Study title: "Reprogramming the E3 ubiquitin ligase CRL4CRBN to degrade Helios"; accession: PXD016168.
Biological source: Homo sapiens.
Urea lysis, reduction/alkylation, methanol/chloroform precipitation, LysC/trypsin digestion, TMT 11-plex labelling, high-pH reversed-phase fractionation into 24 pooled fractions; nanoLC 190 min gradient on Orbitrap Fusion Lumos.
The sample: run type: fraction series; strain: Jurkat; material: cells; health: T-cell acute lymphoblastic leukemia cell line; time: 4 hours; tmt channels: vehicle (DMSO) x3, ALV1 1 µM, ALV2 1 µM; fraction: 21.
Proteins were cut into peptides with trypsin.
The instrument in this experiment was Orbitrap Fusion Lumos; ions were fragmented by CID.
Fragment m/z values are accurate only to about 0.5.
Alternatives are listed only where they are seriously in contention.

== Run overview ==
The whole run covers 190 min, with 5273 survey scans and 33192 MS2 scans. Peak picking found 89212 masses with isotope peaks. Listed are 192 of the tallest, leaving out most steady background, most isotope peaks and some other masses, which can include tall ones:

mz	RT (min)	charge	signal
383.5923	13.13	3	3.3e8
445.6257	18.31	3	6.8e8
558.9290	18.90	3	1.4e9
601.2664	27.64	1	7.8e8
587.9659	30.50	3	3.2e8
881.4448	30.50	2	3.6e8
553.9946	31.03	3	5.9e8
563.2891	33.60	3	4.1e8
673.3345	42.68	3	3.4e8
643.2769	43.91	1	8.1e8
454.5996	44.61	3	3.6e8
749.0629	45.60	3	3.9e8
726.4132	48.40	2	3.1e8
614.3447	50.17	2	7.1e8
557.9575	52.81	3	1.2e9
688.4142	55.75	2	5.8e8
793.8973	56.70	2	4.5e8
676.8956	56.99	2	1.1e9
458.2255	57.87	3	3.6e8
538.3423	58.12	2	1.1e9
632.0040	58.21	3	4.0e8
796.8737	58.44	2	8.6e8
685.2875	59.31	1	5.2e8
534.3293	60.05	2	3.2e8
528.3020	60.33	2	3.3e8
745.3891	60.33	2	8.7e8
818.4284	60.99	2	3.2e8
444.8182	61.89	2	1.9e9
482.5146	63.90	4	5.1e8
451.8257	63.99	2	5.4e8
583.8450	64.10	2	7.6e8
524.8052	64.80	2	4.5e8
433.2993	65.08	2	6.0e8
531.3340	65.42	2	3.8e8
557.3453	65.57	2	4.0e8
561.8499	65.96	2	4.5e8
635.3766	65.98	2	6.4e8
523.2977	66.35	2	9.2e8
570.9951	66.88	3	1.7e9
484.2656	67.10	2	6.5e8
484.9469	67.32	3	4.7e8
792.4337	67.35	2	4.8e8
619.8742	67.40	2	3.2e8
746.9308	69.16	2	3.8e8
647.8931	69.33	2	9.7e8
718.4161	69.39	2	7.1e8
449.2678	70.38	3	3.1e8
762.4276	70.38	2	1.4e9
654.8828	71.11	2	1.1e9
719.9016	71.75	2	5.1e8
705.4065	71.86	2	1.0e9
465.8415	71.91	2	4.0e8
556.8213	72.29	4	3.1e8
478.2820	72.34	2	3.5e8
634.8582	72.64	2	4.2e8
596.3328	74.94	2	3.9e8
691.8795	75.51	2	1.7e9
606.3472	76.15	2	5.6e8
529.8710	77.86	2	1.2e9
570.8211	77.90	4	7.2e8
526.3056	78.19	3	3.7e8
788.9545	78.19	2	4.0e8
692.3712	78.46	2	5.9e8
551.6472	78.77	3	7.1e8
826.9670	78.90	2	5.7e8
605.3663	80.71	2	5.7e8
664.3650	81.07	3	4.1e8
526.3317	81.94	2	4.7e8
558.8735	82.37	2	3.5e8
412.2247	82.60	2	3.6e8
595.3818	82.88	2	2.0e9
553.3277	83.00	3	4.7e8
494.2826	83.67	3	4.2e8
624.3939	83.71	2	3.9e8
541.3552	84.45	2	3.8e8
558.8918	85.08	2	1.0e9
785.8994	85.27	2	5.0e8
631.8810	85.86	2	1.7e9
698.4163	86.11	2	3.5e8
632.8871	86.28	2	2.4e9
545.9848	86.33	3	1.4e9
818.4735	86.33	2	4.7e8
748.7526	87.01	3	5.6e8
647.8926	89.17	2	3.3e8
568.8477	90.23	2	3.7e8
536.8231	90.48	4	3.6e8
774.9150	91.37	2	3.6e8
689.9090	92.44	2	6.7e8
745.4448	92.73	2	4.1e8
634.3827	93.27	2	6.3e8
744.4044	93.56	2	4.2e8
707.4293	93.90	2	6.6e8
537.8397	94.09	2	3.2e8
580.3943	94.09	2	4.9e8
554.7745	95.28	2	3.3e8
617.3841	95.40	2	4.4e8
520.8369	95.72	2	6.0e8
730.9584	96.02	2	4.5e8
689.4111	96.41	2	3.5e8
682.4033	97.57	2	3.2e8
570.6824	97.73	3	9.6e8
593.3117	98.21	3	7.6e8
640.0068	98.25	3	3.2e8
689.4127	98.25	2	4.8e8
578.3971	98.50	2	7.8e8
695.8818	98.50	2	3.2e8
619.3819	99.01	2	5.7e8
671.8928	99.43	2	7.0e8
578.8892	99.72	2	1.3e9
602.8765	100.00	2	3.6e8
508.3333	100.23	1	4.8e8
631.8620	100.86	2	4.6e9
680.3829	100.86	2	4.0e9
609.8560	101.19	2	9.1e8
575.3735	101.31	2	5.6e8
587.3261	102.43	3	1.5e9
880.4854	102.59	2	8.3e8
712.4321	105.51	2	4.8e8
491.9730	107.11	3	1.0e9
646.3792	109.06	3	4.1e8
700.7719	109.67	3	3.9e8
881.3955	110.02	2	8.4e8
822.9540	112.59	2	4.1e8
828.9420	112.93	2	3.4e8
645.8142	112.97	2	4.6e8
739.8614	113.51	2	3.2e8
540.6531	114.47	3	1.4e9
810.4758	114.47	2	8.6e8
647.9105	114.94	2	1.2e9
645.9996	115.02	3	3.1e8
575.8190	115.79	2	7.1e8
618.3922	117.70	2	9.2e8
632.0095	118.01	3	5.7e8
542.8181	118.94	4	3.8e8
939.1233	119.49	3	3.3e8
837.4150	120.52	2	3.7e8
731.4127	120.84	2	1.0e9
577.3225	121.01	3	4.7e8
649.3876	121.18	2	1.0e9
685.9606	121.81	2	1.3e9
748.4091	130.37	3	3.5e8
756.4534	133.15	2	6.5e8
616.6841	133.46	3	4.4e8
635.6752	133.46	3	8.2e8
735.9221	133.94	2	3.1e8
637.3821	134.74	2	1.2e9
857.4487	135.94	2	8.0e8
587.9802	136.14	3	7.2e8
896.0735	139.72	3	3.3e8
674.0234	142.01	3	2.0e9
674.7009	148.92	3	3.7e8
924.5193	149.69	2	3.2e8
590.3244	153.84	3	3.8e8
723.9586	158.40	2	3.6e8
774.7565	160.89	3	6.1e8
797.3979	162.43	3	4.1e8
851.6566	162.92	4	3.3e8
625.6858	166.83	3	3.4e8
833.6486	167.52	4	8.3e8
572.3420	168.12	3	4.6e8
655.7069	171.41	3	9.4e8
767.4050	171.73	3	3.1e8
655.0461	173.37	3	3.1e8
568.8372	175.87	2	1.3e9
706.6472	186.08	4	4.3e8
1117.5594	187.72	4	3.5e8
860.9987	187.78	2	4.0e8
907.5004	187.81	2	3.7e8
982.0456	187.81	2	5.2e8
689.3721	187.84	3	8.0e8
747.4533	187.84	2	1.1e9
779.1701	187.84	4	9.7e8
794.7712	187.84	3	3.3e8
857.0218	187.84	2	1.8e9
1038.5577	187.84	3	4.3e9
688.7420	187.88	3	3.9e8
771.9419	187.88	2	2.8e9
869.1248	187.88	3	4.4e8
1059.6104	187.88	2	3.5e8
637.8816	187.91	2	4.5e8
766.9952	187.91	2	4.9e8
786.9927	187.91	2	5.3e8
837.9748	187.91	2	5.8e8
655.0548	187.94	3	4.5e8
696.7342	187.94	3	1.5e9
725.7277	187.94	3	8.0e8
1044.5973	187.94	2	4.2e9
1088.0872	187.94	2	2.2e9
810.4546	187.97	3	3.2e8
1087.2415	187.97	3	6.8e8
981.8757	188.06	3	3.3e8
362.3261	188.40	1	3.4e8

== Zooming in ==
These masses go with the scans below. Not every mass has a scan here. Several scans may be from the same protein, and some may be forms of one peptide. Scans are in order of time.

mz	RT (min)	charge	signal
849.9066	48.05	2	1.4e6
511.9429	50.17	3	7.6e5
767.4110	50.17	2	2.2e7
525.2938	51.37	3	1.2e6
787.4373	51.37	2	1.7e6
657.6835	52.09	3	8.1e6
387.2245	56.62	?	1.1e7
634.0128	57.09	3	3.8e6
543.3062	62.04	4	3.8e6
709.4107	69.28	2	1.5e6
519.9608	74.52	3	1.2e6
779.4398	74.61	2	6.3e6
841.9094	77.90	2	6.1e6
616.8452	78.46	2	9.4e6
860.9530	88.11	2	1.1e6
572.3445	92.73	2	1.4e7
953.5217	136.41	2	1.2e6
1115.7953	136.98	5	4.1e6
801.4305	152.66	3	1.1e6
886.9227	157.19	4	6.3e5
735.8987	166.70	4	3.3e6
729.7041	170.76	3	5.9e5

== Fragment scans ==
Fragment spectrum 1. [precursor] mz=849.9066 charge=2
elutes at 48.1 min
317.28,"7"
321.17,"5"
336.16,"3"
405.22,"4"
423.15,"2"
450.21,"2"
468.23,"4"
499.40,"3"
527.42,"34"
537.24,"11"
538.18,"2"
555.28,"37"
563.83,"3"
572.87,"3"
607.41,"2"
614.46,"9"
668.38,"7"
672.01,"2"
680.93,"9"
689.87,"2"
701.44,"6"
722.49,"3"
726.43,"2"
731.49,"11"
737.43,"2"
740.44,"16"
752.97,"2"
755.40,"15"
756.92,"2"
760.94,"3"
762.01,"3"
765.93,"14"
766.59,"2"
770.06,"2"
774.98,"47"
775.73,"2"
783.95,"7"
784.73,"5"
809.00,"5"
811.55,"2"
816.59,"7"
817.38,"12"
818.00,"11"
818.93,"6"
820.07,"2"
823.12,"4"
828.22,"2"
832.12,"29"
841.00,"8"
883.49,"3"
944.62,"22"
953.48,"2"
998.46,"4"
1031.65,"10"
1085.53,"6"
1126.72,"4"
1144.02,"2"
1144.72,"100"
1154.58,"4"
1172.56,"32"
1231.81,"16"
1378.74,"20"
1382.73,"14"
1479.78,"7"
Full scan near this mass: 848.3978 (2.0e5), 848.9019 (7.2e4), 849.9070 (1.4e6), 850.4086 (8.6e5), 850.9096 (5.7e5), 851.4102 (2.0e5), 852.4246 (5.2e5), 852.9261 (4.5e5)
Fragment ions: y3 321.17, y4 468.23, y5 555.28, y6 668.38, y7 755.40, y8 883.49, y9 998.46, y10 1085.53, y11 1172.56, y13 1382.73, b1 317.28, b3 527.42, b4 614.46, b5 701.44, b6 816.59, b7 944.62, b8 1031.65, b9 1144.72, b10 1231.81, b11 1378.74, b12 1479.78, y4-H2O 450.21, y5-H2O 537.24, y7-H2O 737.43, y11-H2O 1154.58, b9-H2O 1126.72, a3 499.40, parent-H2O^2 841.00
Candidate: (tmt)-SPISSDQSLSM(ox)TSN
Probability correct: 99%

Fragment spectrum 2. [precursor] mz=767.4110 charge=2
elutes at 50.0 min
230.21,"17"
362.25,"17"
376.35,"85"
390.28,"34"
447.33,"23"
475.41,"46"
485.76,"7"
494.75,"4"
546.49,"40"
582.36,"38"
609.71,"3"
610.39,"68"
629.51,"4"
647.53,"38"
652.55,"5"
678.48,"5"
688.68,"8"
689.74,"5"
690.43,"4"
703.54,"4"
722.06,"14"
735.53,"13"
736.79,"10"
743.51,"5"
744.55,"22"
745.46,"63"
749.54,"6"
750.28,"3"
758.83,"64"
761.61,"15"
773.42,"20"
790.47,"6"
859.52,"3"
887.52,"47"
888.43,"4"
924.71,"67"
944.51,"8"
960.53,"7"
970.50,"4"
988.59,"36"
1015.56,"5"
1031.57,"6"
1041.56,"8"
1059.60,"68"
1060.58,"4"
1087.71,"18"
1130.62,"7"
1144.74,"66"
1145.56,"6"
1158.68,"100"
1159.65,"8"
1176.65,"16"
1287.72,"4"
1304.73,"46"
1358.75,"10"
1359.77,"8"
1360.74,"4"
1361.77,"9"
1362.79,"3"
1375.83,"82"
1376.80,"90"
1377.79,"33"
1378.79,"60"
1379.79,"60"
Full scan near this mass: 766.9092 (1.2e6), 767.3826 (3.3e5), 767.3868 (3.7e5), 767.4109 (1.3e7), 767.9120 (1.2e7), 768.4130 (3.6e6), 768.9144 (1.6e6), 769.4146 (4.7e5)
Fragment ions: y1 376.35, y2 475.41, y3 546.49, y4 647.53, y5 761.61, y6 924.71, y7 1087.71, y8 1144.74, b1 390.28, b2 447.33, b3 610.39, b4 773.42, b5 887.52, b6 988.59, b7 1059.60, b8 1158.68, y4-H2O 629.51, y5-H2O 743.51, y5-NH3 744.55, b6-H2O 970.50, b7-H2O 1041.56, a1 362.25, a3 582.36, a5 859.52, a6 960.53, a7 1031.57, a8 1130.62, parent-H2O^2 758.83, b5 M+1 888.43, b7 M+1 1060.58, y8 M+1 1145.56, b8 M+1 1159.65
Candidate: (tmt)-C(cam)GYYNTAVK(tmt)
Probability correct: 99%

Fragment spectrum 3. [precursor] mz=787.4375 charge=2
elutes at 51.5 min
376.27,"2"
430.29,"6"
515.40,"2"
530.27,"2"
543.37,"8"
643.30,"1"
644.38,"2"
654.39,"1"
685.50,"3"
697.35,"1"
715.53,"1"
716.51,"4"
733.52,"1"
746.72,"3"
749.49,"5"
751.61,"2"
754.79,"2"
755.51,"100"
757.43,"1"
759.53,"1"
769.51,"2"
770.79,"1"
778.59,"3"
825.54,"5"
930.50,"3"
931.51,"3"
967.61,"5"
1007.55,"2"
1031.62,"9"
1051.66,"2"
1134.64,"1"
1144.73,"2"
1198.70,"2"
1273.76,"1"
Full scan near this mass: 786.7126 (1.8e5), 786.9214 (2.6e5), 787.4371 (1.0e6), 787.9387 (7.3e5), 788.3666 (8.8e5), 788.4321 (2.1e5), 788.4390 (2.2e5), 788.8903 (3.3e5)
Fragment ions: y4 749.49, y7 1031.62, b2 430.29, b3 543.37, b6 825.54, b8 1051.66, b9 1198.70, parent-H2O^2 778.59
Candidate: (tmt)-AELPGQPEM(ox)K(tmt)
Probability correct: 99%

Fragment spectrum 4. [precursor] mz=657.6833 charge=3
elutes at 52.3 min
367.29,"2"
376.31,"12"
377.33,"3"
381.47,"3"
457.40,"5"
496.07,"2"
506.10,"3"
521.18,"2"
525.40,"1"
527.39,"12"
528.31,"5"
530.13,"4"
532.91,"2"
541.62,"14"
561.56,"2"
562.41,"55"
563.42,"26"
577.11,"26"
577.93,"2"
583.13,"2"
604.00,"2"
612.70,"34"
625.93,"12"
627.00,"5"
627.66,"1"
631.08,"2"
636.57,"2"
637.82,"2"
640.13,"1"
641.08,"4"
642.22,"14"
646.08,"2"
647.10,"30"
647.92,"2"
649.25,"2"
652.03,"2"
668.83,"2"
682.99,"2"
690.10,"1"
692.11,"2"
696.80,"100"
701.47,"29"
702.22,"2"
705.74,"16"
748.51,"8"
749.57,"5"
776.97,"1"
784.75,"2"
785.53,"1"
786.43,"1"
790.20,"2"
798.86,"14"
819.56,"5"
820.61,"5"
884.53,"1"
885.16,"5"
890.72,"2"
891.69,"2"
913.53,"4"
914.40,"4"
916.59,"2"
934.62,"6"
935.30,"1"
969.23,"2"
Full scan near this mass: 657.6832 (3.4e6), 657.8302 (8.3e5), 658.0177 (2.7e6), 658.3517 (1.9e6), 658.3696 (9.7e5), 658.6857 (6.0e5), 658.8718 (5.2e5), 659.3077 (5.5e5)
Fragment ions: y1 376.31, y2 562.41, y4 748.51, y5 819.56, b6 913.53, b6^2 457.40, b8^2 541.62, b9^2 577.11, b10^2 612.70, b12^2 705.74, b11-H2O^2 647.10, b12-H2O^2 or b12-NH3^2 696.80, y1 M+1 377.33, y2 M+1 563.42
Candidate: (tmt)-EHSSDQPAAASVWK(tmt)
Probability correct: 99%

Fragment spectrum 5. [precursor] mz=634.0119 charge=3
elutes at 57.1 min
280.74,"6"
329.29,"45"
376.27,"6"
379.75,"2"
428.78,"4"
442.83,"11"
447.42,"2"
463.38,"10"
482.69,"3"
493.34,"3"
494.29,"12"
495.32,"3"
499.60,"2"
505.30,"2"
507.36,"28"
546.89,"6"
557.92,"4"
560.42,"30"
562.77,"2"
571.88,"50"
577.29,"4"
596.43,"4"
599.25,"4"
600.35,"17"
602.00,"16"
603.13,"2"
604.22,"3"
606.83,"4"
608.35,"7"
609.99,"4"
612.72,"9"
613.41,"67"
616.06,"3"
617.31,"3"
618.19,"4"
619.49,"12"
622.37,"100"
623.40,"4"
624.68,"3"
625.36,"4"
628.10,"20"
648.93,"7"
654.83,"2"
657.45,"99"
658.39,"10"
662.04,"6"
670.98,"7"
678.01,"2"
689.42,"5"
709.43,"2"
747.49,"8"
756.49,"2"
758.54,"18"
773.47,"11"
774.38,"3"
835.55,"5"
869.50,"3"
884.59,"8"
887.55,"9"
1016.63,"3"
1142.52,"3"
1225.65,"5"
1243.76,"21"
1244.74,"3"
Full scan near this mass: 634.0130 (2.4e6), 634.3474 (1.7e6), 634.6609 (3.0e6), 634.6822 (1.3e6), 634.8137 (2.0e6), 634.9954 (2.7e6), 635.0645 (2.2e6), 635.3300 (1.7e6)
Fragment ions: y1 376.27, y2 463.38, y3 560.42, y3^2 280.74, y4 657.45, y4^2 329.29, y5 758.54, y6 887.55, y7 1016.63, y8^2 577.29, b4 747.49, b5 884.59, b5^2 442.83, b6^2 507.36, b7^2 571.88, b8 1243.76, b8^2 622.37, b9^2 670.98, b3-H2O 600.35, b8-H2O 1225.65, b8-H2O^2 613.41, parent-H2O^3 628.10, y4 M+1 658.39, b8 M+1 1244.74
Candidate: (tmt)-FLQEHEETPPSK(tmt)
Probability correct: 99%

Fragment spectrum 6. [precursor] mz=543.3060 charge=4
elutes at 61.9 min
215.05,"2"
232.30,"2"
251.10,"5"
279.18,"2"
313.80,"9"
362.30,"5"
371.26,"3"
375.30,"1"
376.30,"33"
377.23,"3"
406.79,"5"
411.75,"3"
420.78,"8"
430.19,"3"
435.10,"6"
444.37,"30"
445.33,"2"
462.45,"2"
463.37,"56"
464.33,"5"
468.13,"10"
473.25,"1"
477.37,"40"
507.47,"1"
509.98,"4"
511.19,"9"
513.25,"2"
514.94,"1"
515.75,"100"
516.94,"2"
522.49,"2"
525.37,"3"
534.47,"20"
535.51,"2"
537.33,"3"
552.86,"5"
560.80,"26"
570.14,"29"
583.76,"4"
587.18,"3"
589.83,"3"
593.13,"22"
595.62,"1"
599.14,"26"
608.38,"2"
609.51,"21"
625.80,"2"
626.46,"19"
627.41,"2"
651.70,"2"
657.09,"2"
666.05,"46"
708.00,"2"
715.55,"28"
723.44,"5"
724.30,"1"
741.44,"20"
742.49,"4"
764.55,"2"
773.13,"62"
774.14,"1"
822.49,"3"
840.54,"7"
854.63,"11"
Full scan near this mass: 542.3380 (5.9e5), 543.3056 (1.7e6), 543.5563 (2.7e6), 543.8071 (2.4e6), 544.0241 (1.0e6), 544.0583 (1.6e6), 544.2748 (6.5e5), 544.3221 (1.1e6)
Fragment ions: y1 376.30, y2 463.37, y3 626.46, y3^2 313.80, y4 741.44, y4^2 371.26, y5 840.54, y5^2 420.78, b2 444.37, b8^2 552.86, b9^2 609.51, b10^2 666.05, b11^2 715.55, b12^2 773.13, b12^3 515.75, b13^2 854.63, b13^3 570.14, b14^3 599.14, y4-H2O 723.44, y5-H2O 822.49, y6^2 or b11^3 477.37, y1 M+1 377.23, y2 M+1 464.33, y3 M+1 627.41, y4-H2O M+1 724.30, y4 M+1 742.49
Candidate: (tmt)-TLNTNHGHILVDYSK(tmt)
Probability correct: 99%

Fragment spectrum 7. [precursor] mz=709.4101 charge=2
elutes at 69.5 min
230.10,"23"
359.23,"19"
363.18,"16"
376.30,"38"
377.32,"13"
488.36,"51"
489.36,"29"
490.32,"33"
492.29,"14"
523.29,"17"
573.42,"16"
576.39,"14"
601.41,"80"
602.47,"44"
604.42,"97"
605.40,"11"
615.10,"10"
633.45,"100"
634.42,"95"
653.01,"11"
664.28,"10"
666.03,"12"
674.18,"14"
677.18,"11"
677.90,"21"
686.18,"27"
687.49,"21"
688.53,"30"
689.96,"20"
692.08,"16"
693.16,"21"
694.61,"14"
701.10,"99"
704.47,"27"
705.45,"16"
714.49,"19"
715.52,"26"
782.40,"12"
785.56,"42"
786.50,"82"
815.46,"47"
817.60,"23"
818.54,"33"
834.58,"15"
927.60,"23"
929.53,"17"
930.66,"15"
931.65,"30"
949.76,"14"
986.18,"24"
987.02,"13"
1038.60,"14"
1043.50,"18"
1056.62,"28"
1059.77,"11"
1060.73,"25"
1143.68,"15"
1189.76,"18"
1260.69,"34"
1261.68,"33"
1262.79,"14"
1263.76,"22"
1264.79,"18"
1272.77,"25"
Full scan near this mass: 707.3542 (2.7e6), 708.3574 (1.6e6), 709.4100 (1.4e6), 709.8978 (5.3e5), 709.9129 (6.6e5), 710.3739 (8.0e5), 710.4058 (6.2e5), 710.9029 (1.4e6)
Fragment ions: y1 376.30, y3 633.45, y4 704.47, y5 817.60, y6 930.66, y7 1059.77, b1 359.23, b2 488.36, b3 601.41, b4 714.49, b5 785.56, y4-NH3 687.49, a3 573.42, y1 M+1 377.32, y4 M+1 705.45
Candidate: (tmt)-EEIIAPC(cam)K(tmt)
Probability correct: 99%

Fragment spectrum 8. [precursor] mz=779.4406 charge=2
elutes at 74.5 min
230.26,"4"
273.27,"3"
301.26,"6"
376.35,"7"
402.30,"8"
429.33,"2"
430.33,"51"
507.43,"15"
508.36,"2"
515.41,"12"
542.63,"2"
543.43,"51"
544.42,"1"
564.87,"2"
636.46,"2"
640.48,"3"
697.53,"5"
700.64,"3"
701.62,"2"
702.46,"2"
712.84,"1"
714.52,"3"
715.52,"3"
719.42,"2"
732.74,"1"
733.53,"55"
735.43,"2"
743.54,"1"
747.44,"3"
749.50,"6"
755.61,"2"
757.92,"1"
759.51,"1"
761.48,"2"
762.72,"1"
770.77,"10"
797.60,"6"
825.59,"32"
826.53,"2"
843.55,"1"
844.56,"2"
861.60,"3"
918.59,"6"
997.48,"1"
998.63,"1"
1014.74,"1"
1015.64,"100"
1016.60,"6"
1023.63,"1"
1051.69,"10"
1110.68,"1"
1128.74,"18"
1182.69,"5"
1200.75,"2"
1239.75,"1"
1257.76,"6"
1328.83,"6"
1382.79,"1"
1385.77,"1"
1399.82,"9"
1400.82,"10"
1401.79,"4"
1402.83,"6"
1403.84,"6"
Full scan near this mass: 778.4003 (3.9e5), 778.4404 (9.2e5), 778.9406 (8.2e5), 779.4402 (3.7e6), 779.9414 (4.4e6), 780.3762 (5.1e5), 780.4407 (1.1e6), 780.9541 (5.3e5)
Relative to scan 3, the neutral mass is about 15.99 Da lighter. The peaks in common include scan 3's b2, b3, b6 and b8. Shifted by that mass: that scan's b9 to 1182.69, y4 to 733.53, y7 to 1015.64.
Fragment ions: y1 376.35, y2 507.43, y3 636.46, y4 733.53, y5 861.60, y6 918.59, y7 1015.64, y8 1128.74, y9 1257.76, b1 301.26, b2 430.33, b3 543.43, b4 640.48, b5 697.53, b6 825.59, b8 1051.69, b9 1182.69, a1 273.27, a2 402.30, a3 515.41, a6 797.60, parent-H2O^2 770.77, b3 M+1 544.42, b6 M+1 826.53, y7 M+1 1016.60
Candidate: (tmt)-AELPGQPEMK(tmt)
Probability correct: 99%

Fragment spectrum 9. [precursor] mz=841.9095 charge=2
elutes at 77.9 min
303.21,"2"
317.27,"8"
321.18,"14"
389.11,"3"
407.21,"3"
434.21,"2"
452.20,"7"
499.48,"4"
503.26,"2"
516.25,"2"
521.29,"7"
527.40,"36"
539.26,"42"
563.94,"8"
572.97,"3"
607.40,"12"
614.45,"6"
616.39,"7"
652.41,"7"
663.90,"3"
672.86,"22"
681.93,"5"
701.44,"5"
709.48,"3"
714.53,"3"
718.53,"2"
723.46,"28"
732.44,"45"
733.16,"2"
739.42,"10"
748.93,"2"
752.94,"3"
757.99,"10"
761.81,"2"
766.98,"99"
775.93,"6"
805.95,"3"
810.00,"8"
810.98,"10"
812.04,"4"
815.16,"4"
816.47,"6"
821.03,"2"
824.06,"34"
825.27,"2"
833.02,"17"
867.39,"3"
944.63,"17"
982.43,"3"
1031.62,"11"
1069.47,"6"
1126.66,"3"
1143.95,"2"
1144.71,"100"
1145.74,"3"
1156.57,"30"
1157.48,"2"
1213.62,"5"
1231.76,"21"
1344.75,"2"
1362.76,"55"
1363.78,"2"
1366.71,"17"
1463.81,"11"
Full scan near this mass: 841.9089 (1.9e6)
Against scan 1, the neutral mass is about 15.99 Da lighter. The peaks in common include that scan's b4, b5, b6, b7, b8, b9, b10 and y3. Moved by the same mass: scan 1's b11 to 1362.76, b12 to 1463.81, y4 to 452.20, y5 to 539.26, y6 to 652.41.
Fragment ions: y3 321.18, y4 452.20, y5 539.26, y6 652.41, y7 739.42, y8 867.39, y9 982.43, y10 1069.47, y11 1156.57, y13 1366.71, b1 317.27, b3 527.40, b4 614.45, b5 701.44, b6 816.47, b7 944.63, b8 1031.62, b9 1144.71, b10 1231.76, b11 1362.76, b12 1463.81, y3-H2O 303.21, y4-H2O 434.21, y5-H2O 521.29, b9-H2O 1126.66, b10-H2O 1213.62, b11-H2O 1344.75, a3 499.48, parent-H2O^2 833.02, b9 M+1 1145.74, y11 M+1 1157.48, b11 M+1 1363.78
Candidate: (tmt)-SPISSDQSLSMTSN
Probability correct: 99%

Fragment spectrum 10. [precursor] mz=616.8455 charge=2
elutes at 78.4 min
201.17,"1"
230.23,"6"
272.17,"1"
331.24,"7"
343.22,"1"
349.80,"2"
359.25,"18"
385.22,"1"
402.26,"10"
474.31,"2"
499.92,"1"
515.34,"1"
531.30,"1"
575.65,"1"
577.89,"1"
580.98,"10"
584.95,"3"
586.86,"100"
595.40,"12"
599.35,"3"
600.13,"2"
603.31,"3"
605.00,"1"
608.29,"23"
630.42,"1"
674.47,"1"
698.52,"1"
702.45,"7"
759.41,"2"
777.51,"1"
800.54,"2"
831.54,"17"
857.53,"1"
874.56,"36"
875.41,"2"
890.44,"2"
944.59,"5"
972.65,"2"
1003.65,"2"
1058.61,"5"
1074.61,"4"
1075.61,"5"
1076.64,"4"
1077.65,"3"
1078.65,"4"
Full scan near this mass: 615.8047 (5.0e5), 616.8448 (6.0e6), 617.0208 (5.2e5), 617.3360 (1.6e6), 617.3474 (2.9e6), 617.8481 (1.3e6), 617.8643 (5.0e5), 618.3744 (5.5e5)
Fragment ions: y3 402.26, y7 874.56, b1 359.25, b3 603.31, b4 702.45, b5 831.54, b6 944.59, b7 1058.61, a1 331.24, y7 M+1 875.41
Candidate: (tmt)-EPFVELNR
Probability correct: 99%

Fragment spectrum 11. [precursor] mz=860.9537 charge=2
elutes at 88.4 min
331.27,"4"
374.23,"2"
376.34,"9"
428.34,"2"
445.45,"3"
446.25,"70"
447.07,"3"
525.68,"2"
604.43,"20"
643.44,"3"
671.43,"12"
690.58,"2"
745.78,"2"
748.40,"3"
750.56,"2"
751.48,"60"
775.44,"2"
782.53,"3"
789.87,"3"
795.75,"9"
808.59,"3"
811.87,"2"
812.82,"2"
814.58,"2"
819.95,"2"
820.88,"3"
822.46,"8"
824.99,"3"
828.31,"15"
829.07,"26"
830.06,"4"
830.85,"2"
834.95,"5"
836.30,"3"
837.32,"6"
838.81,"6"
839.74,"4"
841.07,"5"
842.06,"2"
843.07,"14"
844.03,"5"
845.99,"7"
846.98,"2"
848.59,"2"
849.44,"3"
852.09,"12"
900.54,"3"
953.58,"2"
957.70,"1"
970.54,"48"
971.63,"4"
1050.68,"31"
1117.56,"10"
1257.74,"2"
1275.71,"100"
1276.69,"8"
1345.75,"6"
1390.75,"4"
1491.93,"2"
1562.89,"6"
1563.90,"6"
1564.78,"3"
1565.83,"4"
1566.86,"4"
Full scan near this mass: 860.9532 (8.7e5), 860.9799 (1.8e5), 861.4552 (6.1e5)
Fragment ions: y1 376.34, y3 604.43, y4 751.48, y7 1050.68, y9 1275.71, y10 1390.75, b1 331.27, b2 446.25, b4 671.43, b7 970.54, b8 1117.56, b10 1345.75, y5-H2O 848.59, y5-NH3 849.44, y9-H2O 1257.74, b2-H2O 428.34, a4 643.44, parent-H2O^2 852.09, b2 M+1 447.07, b7 M+1 971.63, y9 M+1 1276.69
Candidate: (tmt)-TDPQPSDFPMK(tmt)
Probability correct: 99%

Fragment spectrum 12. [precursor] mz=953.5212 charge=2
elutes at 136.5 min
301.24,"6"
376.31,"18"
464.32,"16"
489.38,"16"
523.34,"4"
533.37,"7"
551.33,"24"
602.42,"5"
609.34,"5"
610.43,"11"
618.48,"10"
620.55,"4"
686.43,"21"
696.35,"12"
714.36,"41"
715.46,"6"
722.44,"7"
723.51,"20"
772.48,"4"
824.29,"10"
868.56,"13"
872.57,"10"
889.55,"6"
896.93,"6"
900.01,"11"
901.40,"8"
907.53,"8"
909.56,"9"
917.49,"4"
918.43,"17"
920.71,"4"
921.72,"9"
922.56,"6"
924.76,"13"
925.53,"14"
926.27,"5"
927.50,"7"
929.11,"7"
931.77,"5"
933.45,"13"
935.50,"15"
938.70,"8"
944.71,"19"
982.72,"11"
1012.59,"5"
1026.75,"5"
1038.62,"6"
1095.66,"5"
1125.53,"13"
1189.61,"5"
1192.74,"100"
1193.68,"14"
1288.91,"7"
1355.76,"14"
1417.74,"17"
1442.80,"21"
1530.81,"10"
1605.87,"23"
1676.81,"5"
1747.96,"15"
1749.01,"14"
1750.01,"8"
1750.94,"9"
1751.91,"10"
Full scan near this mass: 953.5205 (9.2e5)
Fragment ions: y1 376.31, y2 489.38, y3 618.48, y5 868.56, y6 982.72, y7 1095.66, y8 1192.74, y9 1355.76, y10 1442.80, y11 1605.87, b1 301.24, b2 464.32, b3 551.33, b4 714.36, b7 1038.62, b8 1125.53, b10 1417.74, b11 1530.81, b3-H2O 533.37, b4-H2O 696.35, b6-NH3 907.53, a3 523.34, a4 686.43, parent-H2O^2 944.71, b4 M+1 715.46, y8 M+1 1193.68
Candidate: (tmt)-AYSYPLNSYELK(tmt)
Probability correct: 99%

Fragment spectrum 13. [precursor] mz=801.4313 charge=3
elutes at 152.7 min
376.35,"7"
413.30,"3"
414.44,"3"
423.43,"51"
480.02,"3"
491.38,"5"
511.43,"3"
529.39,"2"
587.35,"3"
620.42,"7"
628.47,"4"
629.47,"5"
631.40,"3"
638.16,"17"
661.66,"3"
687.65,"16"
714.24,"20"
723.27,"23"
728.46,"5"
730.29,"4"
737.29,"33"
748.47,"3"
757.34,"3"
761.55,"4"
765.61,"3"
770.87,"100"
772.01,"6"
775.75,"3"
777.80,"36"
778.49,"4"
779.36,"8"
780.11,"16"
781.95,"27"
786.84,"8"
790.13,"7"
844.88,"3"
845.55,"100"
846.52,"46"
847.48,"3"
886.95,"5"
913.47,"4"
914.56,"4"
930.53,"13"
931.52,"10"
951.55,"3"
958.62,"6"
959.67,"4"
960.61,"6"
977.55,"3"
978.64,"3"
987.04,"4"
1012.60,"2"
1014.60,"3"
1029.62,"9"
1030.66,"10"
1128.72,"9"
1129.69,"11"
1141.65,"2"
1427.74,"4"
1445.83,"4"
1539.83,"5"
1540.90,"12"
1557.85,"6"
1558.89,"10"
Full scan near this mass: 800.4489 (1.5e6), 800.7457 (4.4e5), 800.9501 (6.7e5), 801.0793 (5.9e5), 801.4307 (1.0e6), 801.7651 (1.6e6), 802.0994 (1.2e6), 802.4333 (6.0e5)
Fragment ions: y1 376.35, y2 491.38, y3 620.42, y4 748.47, y5 845.55, y5^2 423.43, y6 958.62, y6^2 480.02, y8^2 587.35, y9^2 638.16, y10^2 687.65, y11^2 737.29, b4 413.30, b6 631.40, b9 930.53, b10 1029.62, b11 1128.72, b14^2 723.27, b15 1557.85, b15^2 779.36, y12-H2O^2 777.80, b9-NH3 913.47, b10-NH3 1012.60, b14-NH3 1427.74, b14-H2O^2 714.24, b15-NH3 1540.90, b15-H2O^2 770.87, y5 M+1 846.52, b9 M+1 931.52, y6 M+1 959.67
Candidate: INNAAFEAVVVTNTIPQEDK(tmt)
Probability correct: 99%

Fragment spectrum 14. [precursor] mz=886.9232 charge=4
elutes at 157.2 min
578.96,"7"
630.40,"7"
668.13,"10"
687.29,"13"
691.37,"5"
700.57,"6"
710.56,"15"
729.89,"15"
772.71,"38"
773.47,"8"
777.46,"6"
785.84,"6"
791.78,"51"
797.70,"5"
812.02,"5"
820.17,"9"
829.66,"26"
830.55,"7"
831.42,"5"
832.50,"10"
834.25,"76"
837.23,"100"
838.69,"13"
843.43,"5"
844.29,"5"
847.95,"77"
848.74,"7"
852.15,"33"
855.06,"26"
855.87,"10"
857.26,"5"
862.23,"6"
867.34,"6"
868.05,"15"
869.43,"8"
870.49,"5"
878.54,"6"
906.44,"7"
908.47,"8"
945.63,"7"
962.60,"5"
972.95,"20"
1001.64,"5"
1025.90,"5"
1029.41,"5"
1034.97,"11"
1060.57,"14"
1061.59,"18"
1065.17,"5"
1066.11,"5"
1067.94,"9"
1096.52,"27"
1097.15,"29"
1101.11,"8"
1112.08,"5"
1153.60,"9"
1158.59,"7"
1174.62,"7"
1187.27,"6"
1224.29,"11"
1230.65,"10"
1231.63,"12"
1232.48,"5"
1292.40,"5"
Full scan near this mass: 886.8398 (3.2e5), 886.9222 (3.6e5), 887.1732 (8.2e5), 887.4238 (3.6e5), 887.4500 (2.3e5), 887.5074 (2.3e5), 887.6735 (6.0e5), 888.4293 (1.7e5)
Fragment ions: y5 630.40, y9 1060.57, y11 1230.65, y16^2 837.23, b5 691.37, b8 962.60, b20^3 710.56, b23^3 791.78, b22^3 or y15^2 772.71, y31^3 or b30^3 1067.94
Candidate: (tmt)-GGAFEGTLHGPFGHGYGEGAGEGIDDAEWVVAR
Probability correct: 99%

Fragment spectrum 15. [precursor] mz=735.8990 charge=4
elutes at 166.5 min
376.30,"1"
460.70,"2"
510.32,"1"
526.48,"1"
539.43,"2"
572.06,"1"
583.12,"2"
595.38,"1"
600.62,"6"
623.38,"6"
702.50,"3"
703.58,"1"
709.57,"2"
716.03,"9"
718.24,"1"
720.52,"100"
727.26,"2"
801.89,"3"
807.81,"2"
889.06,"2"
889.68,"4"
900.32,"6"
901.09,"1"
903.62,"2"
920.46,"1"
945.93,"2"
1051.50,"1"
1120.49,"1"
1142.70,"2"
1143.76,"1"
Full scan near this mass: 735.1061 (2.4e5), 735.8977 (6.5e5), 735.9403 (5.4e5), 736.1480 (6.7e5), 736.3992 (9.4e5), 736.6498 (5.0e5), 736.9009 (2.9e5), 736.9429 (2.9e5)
Fragment ions: y2 539.43, y3 702.50, y7 1142.70, y11^2 945.93, b11^2 900.32, y3 M+1 703.58, y7 M+1 1143.76
Candidate: (tmt)-LMC(cam)TNAMIYNK(tmt)PETIYYK(tmt)
Probability correct: 90%

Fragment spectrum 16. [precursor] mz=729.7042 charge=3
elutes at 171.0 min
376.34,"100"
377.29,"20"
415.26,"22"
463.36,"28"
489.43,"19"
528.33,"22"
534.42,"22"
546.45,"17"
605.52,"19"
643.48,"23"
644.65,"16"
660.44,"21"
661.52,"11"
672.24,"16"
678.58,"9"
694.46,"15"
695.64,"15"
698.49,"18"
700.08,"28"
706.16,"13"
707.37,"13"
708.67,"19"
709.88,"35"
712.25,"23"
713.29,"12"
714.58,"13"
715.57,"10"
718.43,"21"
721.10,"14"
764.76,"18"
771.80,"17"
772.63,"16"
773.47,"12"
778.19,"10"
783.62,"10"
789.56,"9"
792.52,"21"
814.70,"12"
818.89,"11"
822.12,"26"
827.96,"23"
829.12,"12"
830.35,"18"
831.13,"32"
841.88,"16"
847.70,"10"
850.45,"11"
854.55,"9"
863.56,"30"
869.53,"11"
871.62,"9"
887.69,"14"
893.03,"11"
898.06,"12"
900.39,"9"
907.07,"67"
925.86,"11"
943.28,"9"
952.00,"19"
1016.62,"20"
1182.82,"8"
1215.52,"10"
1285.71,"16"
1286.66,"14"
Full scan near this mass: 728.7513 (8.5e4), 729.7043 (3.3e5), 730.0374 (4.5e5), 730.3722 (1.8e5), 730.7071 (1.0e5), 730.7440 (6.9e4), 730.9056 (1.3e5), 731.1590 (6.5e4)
Fragment ions: y1 376.34, y2 489.43, y3 546.45, b7 869.53, y3-H2O 528.33, y1 M+1 377.29
Candidate: (tmt)-GEPGLEGDSGPM(ox)GPDGLK(tmt)
Probability correct: 20%
Not ruled out: (tmt)-LAEGDGEAGAGGAASQ(-nh3)EQK(tmt) (20%); (tmt)-LAEGDGEAGAGGAASQEQ(-nh3)K(tmt) (15%)

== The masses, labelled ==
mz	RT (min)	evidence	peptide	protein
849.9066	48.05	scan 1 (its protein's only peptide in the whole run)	(tmt)-SPISSDQSLSM(ox)TSN	MED1 (rests on one peptide)
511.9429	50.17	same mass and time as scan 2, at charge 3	(tmt)-C(cam)GYYNTAVK(tmt)	MAEA
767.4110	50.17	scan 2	(tmt)-C(cam)GYYNTAVK(tmt)	MAEA
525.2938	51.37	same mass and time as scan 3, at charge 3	(tmt)-AELPGQPEM(ox)K(tmt)	RREB1
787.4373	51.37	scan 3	(tmt)-AELPGQPEM(ox)K(tmt)	RREB1
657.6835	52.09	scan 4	(tmt)-EHSSDQPAAASVWK(tmt)	MAEA
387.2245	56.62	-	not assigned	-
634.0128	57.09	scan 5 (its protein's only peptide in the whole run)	(tmt)-FLQEHEETPPSK(tmt)	CDIN1 (rests on one peptide)
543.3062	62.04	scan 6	(tmt)-TLNTNHGHILVDYSK(tmt)	GPI
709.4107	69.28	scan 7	(tmt)-EEIIAPC(cam)K(tmt)	ROCK2
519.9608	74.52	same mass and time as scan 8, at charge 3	(tmt)-AELPGQPEMK(tmt)	RREB1
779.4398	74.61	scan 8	(tmt)-AELPGQPEMK(tmt)	RREB1
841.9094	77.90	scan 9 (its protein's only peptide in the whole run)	(tmt)-SPISSDQSLSMTSN	MED1 (rests on one peptide)
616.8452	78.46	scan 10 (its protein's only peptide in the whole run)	(tmt)-EPFVELNR	RMND5A (rests on one peptide)
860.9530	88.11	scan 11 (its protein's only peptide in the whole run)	(tmt)-TDPQPSDFPMK(tmt)	SENP5 (rests on one peptide)
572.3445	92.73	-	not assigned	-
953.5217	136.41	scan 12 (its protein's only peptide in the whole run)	(tmt)-AYSYPLNSYELK(tmt)	TMEM39A (rests on one peptide)
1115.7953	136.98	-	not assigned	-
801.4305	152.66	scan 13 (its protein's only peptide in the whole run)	INNAAFEAVVVTNTIPQEDK(tmt)	PRPS2 (rests on one peptide)
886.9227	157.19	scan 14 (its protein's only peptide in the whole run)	(tmt)-GGAFEGTLHGPFGHGYGEGAGEGIDDAEWVVAR	EHD3 (rests on one peptide)
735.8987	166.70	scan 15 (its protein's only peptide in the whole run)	(tmt)-LMC(cam)TNAMIYNK(tmt)PETIYYK(tmt)	BRD7 (rests on one peptide)
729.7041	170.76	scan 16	(tmt)-GEPGLEGDSGPM(ox)GPDGLK(tmt) (only a guess)	-

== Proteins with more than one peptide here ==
- Scans 2 and 4: 2 peptides of E3 ubiquitin-protein transferase MAEA (MAEA, Q7L5Y9). These scans cover residues 108-121 and 136-144 of its 396 residues.